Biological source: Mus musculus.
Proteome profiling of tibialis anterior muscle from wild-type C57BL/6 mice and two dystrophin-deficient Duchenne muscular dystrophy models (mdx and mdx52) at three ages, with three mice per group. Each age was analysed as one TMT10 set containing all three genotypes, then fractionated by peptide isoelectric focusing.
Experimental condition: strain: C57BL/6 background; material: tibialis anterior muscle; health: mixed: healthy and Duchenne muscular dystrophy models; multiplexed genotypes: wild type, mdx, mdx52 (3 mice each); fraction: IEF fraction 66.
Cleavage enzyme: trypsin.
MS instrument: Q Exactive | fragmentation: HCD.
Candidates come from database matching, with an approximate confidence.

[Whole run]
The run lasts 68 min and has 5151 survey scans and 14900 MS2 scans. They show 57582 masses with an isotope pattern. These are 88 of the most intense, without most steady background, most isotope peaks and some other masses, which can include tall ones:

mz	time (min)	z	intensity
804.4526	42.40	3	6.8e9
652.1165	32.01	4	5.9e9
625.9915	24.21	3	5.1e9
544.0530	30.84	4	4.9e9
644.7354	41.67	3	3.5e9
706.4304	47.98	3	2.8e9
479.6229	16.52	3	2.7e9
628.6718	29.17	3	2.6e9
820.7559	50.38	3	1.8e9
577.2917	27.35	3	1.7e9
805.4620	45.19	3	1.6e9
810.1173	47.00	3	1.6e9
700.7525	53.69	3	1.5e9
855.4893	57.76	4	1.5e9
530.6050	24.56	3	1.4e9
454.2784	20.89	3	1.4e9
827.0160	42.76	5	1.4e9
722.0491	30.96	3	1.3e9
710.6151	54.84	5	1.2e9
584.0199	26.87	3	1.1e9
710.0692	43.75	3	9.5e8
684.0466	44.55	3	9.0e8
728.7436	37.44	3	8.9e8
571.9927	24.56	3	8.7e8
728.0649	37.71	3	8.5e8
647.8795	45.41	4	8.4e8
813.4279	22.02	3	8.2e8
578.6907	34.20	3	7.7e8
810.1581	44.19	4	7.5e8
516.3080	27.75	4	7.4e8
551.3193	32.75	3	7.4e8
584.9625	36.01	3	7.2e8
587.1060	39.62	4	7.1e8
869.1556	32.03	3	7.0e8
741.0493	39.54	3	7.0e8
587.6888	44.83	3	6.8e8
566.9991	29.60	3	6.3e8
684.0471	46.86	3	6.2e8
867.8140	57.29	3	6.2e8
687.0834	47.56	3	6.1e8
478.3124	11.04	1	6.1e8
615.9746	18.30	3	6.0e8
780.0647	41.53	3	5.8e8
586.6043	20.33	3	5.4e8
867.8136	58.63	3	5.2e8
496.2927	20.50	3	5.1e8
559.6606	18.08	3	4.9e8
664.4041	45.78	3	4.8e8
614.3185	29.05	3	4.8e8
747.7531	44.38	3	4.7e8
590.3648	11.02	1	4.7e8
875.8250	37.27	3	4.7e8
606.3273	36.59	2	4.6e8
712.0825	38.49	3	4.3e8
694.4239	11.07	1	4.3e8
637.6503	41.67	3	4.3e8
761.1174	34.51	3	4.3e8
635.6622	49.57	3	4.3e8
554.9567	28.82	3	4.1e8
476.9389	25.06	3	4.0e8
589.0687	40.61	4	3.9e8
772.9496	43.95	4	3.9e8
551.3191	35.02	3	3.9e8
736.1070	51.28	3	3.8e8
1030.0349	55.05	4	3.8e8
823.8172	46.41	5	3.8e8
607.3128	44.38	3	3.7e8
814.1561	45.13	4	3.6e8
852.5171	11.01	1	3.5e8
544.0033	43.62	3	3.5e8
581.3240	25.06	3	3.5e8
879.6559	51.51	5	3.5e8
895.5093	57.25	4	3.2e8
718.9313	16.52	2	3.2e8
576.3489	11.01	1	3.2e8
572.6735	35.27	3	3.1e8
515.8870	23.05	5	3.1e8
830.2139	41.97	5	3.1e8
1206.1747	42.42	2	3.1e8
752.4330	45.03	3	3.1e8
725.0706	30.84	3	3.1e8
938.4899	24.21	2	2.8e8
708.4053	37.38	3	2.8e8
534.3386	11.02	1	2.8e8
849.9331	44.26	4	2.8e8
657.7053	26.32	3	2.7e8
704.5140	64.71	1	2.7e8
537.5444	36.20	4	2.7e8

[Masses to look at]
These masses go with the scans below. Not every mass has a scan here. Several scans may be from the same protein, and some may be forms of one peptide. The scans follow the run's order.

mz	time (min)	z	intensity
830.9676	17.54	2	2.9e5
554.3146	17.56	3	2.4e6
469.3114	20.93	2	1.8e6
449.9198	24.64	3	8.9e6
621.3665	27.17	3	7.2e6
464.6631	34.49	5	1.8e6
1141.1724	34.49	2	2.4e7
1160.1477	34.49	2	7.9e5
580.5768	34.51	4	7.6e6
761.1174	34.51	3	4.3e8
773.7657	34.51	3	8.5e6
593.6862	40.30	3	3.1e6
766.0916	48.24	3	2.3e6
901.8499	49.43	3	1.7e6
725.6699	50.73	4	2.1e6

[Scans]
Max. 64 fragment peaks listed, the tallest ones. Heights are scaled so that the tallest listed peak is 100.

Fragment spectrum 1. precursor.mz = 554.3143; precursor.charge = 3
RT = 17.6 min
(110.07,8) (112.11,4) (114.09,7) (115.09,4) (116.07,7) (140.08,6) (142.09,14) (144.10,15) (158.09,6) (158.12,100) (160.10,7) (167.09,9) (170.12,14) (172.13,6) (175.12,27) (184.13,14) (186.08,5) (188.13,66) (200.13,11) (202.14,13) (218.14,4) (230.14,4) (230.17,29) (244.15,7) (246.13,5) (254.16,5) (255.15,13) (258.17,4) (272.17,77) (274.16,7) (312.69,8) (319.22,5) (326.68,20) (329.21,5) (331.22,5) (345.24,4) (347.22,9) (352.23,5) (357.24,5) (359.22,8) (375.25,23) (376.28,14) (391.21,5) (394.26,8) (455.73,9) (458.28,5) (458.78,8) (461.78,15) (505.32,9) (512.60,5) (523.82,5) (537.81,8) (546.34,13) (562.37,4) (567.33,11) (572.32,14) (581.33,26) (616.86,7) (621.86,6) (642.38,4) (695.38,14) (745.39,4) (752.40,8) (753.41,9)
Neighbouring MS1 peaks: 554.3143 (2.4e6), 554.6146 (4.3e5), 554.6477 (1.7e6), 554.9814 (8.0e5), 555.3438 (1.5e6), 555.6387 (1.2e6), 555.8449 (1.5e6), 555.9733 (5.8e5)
Marked peaks: 175.12 = y1 +R | 272.17 = y2 +P | 745.39 = y7 | 394.26 = b3++ +[TMT6plex]-AK[TMT6plex]E | 458.78 = b4++ +E | 537.81 = b6++ +GT | 581.33 = b7++ +S | 695.38 = b9++ +VE | 158.09 = y1-NH3 | 254.16 = y2-H2O | 255.15 = y2-NH3 | 572.32 = b7-H2O++ | 621.86 = b8-H2O++ | 230.17 = intact tag
Sequence: [TMT6plex]-AK[TMT6plex]EEGTSVEPR
Conf.: very strong, 99%

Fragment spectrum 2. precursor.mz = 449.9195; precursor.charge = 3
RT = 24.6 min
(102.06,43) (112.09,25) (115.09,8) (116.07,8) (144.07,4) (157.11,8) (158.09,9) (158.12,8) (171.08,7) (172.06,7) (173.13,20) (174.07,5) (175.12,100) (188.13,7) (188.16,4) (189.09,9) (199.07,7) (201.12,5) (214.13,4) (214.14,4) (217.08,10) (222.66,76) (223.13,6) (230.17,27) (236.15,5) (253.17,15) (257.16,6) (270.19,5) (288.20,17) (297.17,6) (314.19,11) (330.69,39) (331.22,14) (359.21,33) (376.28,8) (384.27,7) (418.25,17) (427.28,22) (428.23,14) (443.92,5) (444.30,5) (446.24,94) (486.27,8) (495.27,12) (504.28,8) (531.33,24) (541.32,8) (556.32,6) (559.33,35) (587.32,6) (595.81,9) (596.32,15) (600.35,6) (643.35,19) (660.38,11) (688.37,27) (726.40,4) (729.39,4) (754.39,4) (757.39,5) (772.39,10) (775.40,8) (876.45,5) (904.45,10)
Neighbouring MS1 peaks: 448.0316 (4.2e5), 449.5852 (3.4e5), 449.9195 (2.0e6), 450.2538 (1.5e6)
Marked peaks: 175.12 = y1 +R | 331.22 = y2 +R | 444.30 = y3 +I | 222.66 = y3++ | 660.38 = y5 +SE | 330.69 = y5++ | 495.27 = y8++ +SIE | 359.21 = b1 +[TMT6plex]-E | 446.24 = b2 +S | 559.33 = b3 +I | 688.37 = b4 +E | 775.40 = b5 +S | 904.45 = b6 +E | 587.32 = b8++ +IR | 157.11 = y1-H2O | 158.09 = y1-NH3 | 314.19 = y2-NH3 | 427.28 = y3-NH3 | 214.14 = y3-NH3++ | 556.32 = y4-NH3 | 643.35 = y5-NH3 | 772.39 = y6-NH3 | 486.27 = y8-H2O++ | 428.23 = b2-H2O | 541.32 = b3-H2O | 757.39 = b5-H2O | 418.25 = a2 | 531.33 = a3 | 876.45 = a6 | 443.92 = prec-H2O+++ | 173.13 = int(SI-CO) | 189.09 = int(ES-CO) | 199.07 = int(ES-H2O) | 201.12 = int(SI) | 217.08 = int(ES) | 270.19 = int(IR) | 102.06 = Imm-E | 112.09 = Imm-R-NH3 | 230.17 = intact tag
Sequence: [TMT6plex]-ESIESEIRR
Conf.: very strong, 99%

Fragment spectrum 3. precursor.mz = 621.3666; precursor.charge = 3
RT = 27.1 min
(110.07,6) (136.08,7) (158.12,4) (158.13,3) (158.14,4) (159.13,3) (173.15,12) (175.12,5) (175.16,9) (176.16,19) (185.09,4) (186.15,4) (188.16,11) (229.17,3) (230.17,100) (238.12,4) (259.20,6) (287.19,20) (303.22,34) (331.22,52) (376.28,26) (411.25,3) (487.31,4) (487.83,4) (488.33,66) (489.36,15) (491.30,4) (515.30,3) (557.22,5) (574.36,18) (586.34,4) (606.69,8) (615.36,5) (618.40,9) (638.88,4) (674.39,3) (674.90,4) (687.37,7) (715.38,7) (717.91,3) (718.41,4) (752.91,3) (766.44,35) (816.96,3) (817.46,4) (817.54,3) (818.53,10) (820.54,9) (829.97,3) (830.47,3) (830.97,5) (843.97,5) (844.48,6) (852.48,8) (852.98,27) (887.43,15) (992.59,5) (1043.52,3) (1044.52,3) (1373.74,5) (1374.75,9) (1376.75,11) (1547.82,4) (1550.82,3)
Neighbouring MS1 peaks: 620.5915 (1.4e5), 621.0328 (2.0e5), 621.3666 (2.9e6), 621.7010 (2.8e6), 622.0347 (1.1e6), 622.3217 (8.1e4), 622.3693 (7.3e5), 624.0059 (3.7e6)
Marked peaks: 376.28 = y1 +K[TMT6plex] | 489.36 = y2 +L | 618.40 = y3 +E | 488.33 = y4++ +K[TMT6plex] | 574.36 = y6++ +GD | 638.88 = y7++ +E | 674.39 = y8++ +A | 717.91 = y9++ +S | 766.44 = y10++ +P | 331.22 = b1 +[TMT6plex]-T | 515.30 = b3 +PS | 586.34 = b4 +A | 715.38 = b5 +E | 887.43 = b7 +GD | 1373.74 = b9 +K[TMT6plex]E | 687.37 = b9++ | 303.22 = a1 | 487.31 = a3 | 615.36 = prec-H2O+++ | 185.09 = int(PS) | 557.22 = int(PSAEGD) | 230.17 = intact tag | 674.90 = y8++ 13C | 718.41 = y9++ 13C
Sequence: [TMT6plex]-TPSAEGDK[TMT6plex]ELK[TMT6plex]
Conf.: very strong, 99%

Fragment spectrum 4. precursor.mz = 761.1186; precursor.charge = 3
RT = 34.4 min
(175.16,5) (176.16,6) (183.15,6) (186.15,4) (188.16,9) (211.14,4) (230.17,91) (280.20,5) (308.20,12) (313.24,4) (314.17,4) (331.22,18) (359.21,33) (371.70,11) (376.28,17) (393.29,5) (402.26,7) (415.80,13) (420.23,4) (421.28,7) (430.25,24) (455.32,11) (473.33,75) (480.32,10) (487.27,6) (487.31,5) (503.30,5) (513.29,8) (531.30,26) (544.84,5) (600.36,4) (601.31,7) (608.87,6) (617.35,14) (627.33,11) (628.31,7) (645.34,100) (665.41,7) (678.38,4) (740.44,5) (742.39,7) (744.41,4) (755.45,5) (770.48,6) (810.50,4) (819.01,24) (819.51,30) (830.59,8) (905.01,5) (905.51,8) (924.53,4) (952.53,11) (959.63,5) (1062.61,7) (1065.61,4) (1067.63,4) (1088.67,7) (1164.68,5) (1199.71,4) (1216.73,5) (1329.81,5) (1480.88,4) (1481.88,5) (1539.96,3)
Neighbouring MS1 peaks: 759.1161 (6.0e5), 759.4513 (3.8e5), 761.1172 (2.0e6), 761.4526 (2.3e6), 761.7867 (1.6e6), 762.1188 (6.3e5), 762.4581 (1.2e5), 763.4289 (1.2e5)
Marked peaks: 376.28 = y1 +K[TMT6plex] | 473.33 = y2 +P | 830.59 = y3 +K[TMT6plex] | 415.80 = y3++ | 959.63 = y4 +E | 480.32 = y4++ | 1088.67 = y5 +E | 544.84 = y5++ | 1216.73 = y6 +Q | 608.87 = y6++ | 1329.81 = y7 +I | 665.41 = y7++ | 1539.96 = y9 +PI | 770.48 = y9++ | 819.01 = y10++ +P | 359.21 = b1 +[TMT6plex]-E | 430.25 = b2 +A | 531.30 = b3 +T | 645.34 = b4 +N | 742.39 = b5 +P | 952.53 = b7 +PI | 1065.61 = b8 +I | 905.01 = b12++ | 455.32 = y2-H2O | 1199.71 = y6-NH3 | 600.36 = y6-NH3++ | 810.50 = y10-NH3++ | 513.29 = b3-H2O | 627.33 = b4-H2O | 628.31 = b4-NH3 | 331.22 = a1 | 402.26 = a2 | 503.30 = a3 | 617.35 = a4 | 924.53 = a7 | 755.45 = prec-NH3+++ | 183.15 = int(PI-CO) | 211.14 = int(PI) | 308.20 = int(PPI) | 421.28 = int(PPII) | 487.31 = int(EK[TMT6plex]) | 678.38 = int(PPIIQE) | 744.41 = int(QEEK[TMT6plex]) | 230.17 = intact tag | 819.51 = y10++ 13C | 905.51 = b12++ 13C
Sequence: [TMT6plex]-EATNPPIIQEEK[TMT6plex]PK[TMT6plex]
Conf.: very strong, 99%

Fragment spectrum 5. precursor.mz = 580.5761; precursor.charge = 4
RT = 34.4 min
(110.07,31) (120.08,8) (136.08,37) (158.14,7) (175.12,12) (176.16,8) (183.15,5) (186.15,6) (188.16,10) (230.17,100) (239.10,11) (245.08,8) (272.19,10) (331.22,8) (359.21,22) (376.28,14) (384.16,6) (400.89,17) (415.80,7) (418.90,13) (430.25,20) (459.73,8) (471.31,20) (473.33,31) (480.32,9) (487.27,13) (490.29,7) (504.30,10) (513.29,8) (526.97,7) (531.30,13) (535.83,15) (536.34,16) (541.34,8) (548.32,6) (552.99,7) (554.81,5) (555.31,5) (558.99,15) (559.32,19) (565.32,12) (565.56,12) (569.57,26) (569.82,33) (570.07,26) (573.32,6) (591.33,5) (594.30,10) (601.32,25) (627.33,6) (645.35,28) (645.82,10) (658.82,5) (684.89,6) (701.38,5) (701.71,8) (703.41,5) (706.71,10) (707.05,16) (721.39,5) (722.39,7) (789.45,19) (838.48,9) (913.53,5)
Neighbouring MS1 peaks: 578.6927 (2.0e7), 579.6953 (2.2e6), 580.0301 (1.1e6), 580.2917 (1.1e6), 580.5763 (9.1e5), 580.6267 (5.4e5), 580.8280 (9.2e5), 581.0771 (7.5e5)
Against scan 4, the neutral mass is about 37.94 Da heavier. The peaks in common include scan 4's b1, b2, b3, b4, y1, y2, y3++ and y4++. Moved by the same mass, divided by the ion's charge: scan 4's y9++ to 789.45.
Marked peaks: 376.28 = y1 +K[TMT6plex] | 473.33 = y2 +P | 415.80 = y3++ +K[TMT6plex] | 480.32 = y4++ +E | 418.90 = y6+++ +QE[Cation:Ca] | 789.45 = y9++ +PII | 558.99 = y10+++ +P | 359.21 = b1 +[TMT6plex]-E | 430.25 = b2 +A | 531.30 = b3 +T | 645.35 = b4 +N | 471.31 = y4-H2O++ | 554.81 = y5-H2O++ | 513.29 = b3-H2O | 627.33 = b4-H2O | 331.22 = a1 | 230.17 = intact tag | 555.31 = y5-H2O++ 13C | 559.32 = y10+++ 13C
Sequence: [TMT6plex]-EATNPPIIQEEK[TMT6plex]PK[TMT6plex] and a calcium ion in place of two protons (+37.947 Da), position not fixed by the fragments
Conf.: strong, 90%

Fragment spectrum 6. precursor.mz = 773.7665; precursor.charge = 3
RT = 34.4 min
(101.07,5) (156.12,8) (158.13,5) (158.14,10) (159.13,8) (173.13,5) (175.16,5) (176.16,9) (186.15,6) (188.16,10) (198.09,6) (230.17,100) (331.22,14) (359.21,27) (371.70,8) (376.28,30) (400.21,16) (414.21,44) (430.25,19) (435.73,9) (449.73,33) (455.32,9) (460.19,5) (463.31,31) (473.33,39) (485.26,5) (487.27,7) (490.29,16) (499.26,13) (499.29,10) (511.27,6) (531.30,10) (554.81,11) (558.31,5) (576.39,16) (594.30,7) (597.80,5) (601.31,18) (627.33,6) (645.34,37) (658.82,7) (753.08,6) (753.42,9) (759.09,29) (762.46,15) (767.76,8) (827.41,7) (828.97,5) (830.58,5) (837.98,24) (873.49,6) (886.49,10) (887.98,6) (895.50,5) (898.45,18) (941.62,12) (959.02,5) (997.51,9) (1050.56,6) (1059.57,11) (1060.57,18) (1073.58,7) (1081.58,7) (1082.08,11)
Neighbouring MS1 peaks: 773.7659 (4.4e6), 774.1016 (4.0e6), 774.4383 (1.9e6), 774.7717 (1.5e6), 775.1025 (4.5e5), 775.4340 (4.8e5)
The same neutral mass as scan 5, in a different charge state and at about the same time. The peaks in common include that scan's b1, b2, b3, b4, y1 and y2.
Marked peaks: 376.28 = y1 +K[TMT6plex] | 473.33 = y2 +P | 830.58 = y3 +K[TMT6plex] | 837.98 = y10++ | 359.21 = b1 +[TMT6plex]-E | 430.25 = b2 +A | 531.30 = b3 +T | 645.34 = b4 +N | 455.32 = y2-H2O | 941.62 = y4-H2O | 554.81 = y5-H2O++ | 828.97 = y10-H2O++ | 886.49 = y11-NH3++ | 627.33 = b4-H2O | 331.22 = a1 | 767.76 = prec-H2O+++ | 101.07 = Imm-Q | 230.17 = intact tag
Sequence: [TMT6plex]-EATNPPIIQEEK[TMT6plex]PK[TMT6plex] and a calcium ion in place of two protons (+37.947 Da), position not fixed by the fragments
Conf.: strong, 90%

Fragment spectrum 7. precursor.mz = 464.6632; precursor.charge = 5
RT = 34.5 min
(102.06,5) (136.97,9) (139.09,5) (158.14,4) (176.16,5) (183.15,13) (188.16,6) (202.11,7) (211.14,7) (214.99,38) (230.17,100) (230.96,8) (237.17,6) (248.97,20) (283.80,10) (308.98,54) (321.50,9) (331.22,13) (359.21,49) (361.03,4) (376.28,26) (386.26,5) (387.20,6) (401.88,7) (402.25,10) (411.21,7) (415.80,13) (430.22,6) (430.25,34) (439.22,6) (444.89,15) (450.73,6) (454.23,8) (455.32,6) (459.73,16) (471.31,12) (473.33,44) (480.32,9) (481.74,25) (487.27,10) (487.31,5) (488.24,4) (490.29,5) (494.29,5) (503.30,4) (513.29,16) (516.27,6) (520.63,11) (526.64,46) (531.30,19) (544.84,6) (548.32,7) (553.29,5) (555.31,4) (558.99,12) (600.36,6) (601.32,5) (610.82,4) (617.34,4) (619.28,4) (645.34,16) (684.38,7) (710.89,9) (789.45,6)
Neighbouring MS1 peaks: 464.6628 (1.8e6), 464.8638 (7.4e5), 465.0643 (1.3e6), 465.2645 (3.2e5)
Same neutral mass as scan 6, at another charge and at about the same time. Recurring here: that scan's b1, b2, b3, b4, y1 and y2.
Marked peaks: 376.28 = y1 +K[TMT6plex] | 473.33 = y2 +P | 237.17 = y2++ | 415.80 = y3++ +K[TMT6plex] | 480.32 = y4++ +E | 684.38 = y7++ +IQE[Cation:Ca] | 494.29 = y8+++ +I | 789.45 = y9++ +P | 526.64 = y9+++ | 558.99 = y10+++ +P | 359.21 = b1 +[TMT6plex]-E | 430.25 = b2 +A | 531.30 = b3 +T | 645.34 = b4 +N | 455.32 = y2-H2O | 471.31 = y4-H2O++ | 513.29 = b3-H2O | 331.22 = a1 | 402.25 = a2 | 503.30 = a3 | 617.34 = a4 | 183.15 = int(PI-CO) | 211.14 = int(PI) | 487.31 = int(EK[TMT6plex]) | 619.28 = int(PIIQE[Cation:Ca]) | 102.06 = Imm-E | 230.17 = intact tag
Sequence: [TMT6plex]-EATNPPIIQEEK[TMT6plex]PK[TMT6plex] plus a calcium ion in place of two protons (+37.947 Da), site not determined
Conf.: strong, 90%

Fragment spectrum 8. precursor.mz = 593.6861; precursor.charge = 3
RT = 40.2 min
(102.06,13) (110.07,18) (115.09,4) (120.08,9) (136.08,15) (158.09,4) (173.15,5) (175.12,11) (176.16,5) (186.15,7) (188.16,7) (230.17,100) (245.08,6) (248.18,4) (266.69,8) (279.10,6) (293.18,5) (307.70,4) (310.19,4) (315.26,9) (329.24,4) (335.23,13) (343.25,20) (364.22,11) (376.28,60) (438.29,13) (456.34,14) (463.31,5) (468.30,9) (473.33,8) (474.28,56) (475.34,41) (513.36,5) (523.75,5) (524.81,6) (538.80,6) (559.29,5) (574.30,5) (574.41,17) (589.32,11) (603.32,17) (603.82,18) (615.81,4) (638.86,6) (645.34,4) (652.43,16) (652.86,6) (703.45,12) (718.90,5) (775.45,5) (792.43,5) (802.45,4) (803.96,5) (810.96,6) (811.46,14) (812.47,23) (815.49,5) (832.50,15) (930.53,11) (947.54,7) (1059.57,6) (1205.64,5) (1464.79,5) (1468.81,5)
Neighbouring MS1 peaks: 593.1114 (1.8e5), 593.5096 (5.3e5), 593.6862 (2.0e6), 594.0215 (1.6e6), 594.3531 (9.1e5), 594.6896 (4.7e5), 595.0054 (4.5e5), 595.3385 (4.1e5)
Marked peaks: 376.28 = y1 +K[TMT6plex] | 475.34 = y2 +V | 574.41 = y3 +V | 703.45 = y4 +E | 832.50 = y5 +E | 718.90 = y10++ | 343.25 = b1 +[TMT6plex]-L | 456.34 = b2 +I | 513.36 = b3 +G | 335.23 = b4++ +R | 947.54 = b6 +YD | 474.28 = b6++ | 538.80 = b7++ +E | 1205.64 = b8 +E | 603.32 = b8++ | 652.86 = b9++ +V | 652.43 = b4-NH3 | 815.49 = b5-NH3 | 930.53 = b6-NH3 | 1059.57 = b7-NH3 | 315.26 = a1 | 245.08 = int(DE) | 279.10 = int(YD) | 102.06 = Imm-E | 136.08 = Imm-Y | 230.17 = intact tag | 603.82 = b8++ 13C
Sequence: [TMT6plex]-LIGRYDEEVVK[TMT6plex]
Conf.: very strong, 99%

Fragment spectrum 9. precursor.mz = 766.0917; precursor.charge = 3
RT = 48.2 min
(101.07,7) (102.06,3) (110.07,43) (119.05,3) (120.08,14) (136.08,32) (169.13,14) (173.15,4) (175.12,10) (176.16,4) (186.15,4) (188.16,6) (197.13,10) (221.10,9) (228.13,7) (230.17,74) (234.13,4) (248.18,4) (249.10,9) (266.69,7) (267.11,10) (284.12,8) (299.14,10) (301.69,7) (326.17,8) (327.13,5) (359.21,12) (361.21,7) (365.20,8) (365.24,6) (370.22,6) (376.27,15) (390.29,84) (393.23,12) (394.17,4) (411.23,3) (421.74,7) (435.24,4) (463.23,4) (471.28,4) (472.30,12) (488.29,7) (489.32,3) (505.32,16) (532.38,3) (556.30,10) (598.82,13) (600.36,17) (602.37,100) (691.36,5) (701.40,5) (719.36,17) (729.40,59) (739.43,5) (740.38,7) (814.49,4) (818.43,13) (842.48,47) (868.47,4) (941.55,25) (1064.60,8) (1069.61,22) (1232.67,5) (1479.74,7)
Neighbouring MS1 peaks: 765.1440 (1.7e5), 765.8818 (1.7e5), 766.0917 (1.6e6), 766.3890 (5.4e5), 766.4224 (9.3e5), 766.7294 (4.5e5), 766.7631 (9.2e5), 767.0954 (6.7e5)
Marked peaks: nothing assigned
Sequence: no confident match

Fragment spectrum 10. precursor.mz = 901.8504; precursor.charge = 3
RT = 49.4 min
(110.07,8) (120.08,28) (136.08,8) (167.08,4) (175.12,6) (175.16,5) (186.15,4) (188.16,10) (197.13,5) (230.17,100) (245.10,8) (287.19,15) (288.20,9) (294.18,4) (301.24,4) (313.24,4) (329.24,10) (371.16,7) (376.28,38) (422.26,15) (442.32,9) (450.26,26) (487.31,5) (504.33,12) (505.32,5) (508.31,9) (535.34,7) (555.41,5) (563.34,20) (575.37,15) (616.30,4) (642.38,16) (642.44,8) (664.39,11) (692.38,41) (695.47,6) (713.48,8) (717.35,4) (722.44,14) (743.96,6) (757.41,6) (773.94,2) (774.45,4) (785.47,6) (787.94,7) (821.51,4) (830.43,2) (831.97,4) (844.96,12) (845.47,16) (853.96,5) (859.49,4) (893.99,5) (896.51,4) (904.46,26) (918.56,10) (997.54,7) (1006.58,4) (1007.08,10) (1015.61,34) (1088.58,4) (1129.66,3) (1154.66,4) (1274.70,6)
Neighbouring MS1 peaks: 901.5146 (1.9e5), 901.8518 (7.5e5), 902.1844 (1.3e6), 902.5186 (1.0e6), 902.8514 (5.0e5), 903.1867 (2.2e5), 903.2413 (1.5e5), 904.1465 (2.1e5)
Marked peaks: 376.28 = y1 +K[TMT6plex] | 504.33 = y2 +Q | 575.37 = y3 +A | 722.44 = y4 +F | 821.51 = y5 +V | 918.56 = y6 +P | 1015.61 = y7 +P | 508.31 = y7++ | 1129.66 = y8 +N | 743.96 = y9++ +K[TMT6plex] | 1006.58 = y14++ | 287.19 = b1 +[TMT6plex]-G | 450.26 = b2 +Y | 563.34 = b3 +L | 692.38 = b4 +E | 904.46 = b6 +PD | 1088.58 = b8 +LA | 787.94 = b10++ +EK[TMT6plex] | 844.96 = b11++ +N | 487.31 = y2-NH3 | 422.26 = a2 | 535.34 = a3 | 664.39 = a4 | 197.13 = int(PV) | 294.18 = int(PPV) | 120.08 = Imm-F | 136.08 = Imm-Y | 230.17 = intact tag | 845.47 = b11++ 13C
Sequence: [TMT6plex]-GYLEPDLAEK[TMT6plex]NPPVFAQK[TMT6plex]
Conf.: very strong, 99%

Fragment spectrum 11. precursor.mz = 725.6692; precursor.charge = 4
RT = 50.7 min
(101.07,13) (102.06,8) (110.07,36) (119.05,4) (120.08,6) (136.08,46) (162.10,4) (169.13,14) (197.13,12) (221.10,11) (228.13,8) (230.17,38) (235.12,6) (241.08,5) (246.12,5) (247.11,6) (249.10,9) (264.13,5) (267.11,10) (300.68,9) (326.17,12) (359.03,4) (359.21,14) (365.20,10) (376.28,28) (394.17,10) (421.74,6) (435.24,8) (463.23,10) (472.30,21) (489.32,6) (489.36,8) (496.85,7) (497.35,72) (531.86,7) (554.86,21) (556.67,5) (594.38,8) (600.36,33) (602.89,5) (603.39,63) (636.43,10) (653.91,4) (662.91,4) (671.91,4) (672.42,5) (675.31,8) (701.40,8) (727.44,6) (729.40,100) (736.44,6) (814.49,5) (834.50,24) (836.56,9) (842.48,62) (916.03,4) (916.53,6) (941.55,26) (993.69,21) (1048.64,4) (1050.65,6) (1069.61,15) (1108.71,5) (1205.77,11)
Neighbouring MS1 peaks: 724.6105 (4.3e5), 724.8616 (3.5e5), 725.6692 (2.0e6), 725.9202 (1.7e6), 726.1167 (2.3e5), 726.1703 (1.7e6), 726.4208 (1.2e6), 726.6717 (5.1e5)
Marked peaks: 376.28 = y1 +K[TMT6plex] | 489.36 = y2 +L | 636.43 = y3 +F | 993.69 = y4 +K[TMT6plex] | 497.35 = y4++ | 1108.71 = y5 +D | 554.86 = y5++ | 1205.77 = y6 +P | 603.39 = y6++ | 671.91 = y7++ +H | 736.44 = y8++ +E | 834.50 = y10++ +PV | 556.67 = y10+++ | 916.03 = y11++ +Y | 359.21 = b1 +[TMT6plex]-E | 472.30 = b2 +L | 600.36 = b3 +Q | 729.40 = b4 +E | 842.48 = b5 +L | 941.55 = b6 +V | 1069.61 = b7 +Q | 594.38 = y6-H2O++ | 662.91 = y7-H2O++ | 727.44 = y8-H2O++ | 701.40 = a4 | 814.49 = a5 | 169.13 = int(PV-CO) | 197.13 = int(PV) | 228.13 = int(VQ) | 235.12 = int(HP) | 249.10 = int(EH-H2O) | 267.11 = int(EH) | 326.17 = int(PVE) | 463.23 = int(PVEH) | 675.31 = int(PVEHPD) | 101.07 = Imm-Q | 102.06 = Imm-E | 110.07 = Imm-H | 120.08 = Imm-F | 136.08 = Imm-Y | 230.17 = intact tag | 672.42 = y7++ 13C | 916.53 = y11++ 13C
Sequence: [TMT6plex]-ELQELVQYPVEHPDK[TMT6plex]FLK[TMT6plex]
Conf.: very strong, 99%

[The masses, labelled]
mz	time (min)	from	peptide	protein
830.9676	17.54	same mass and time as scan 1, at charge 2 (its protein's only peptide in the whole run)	[TMT6plex]-AK[TMT6plex]EEGTSVEPR	Dpy19l4 (rests on one peptide)
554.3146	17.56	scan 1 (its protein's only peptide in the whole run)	[TMT6plex]-AK[TMT6plex]EEGTSVEPR	Dpy19l4 (rests on one peptide)
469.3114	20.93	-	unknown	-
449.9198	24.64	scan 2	[TMT6plex]-ESIESEIRR	Vcp
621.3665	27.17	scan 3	[TMT6plex]-TPSAEGDK[TMT6plex]ELK[TMT6plex]	Tacc2
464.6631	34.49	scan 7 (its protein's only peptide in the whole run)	[TMT6plex]-EATNPPIIQEEK[TMT6plex]PK[TMT6plex] with a calcium ion in place of two protons (+37.947 Da) (unlocalised)	Pdia3 (rests on one peptide)
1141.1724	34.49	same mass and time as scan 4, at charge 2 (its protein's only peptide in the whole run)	[TMT6plex]-EATNPPIIQEEK[TMT6plex]PK[TMT6plex]	Pdia3 (rests on one peptide)
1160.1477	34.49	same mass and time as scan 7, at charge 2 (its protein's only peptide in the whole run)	[TMT6plex]-EATNPPIIQEEK[TMT6plex]PK[TMT6plex] with a calcium ion in place of two protons (+37.947 Da); the site is not settled	Pdia3 (rests on one peptide)
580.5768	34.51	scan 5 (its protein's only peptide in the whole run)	[TMT6plex]-EATNPPIIQEEK[TMT6plex]PK[TMT6plex] with a calcium ion in place of two protons (+37.947 Da); the site is not settled	Pdia3 (rests on one peptide)
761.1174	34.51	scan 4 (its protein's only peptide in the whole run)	[TMT6plex]-EATNPPIIQEEK[TMT6plex]PK[TMT6plex]	Pdia3 (rests on one peptide)
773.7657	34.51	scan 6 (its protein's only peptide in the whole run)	[TMT6plex]-EATNPPIIQEEK[TMT6plex]PK[TMT6plex] with a calcium ion in place of two protons (+37.947 Da); the site is not settled	Pdia3 (rests on one peptide)
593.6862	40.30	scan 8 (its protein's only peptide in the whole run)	[TMT6plex]-LIGRYDEEVVK[TMT6plex]	Spag9 (rests on one peptide)
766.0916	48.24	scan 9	unknown	-
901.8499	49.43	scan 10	[TMT6plex]-GYLEPDLAEK[TMT6plex]NPPVFAQK[TMT6plex]	Tacc2
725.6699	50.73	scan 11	[TMT6plex]-ELQELVQYPVEHPDK[TMT6plex]FLK[TMT6plex]	Vcp

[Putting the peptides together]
- Scans 2 and 11: 2 peptides of Transitional endoplasmic reticulum ATPase (Vcp, Q01853). These scans cover residues 488-505 and 701-709 of its 806 residues.
- Scans 3 and 10: 2 peptides of Transforming, acidic coiled-coil containing protein 2 (Tacc2, E9Q8T1). These scans cover residues 164-174 and 2591-2608 of its 2879 residues.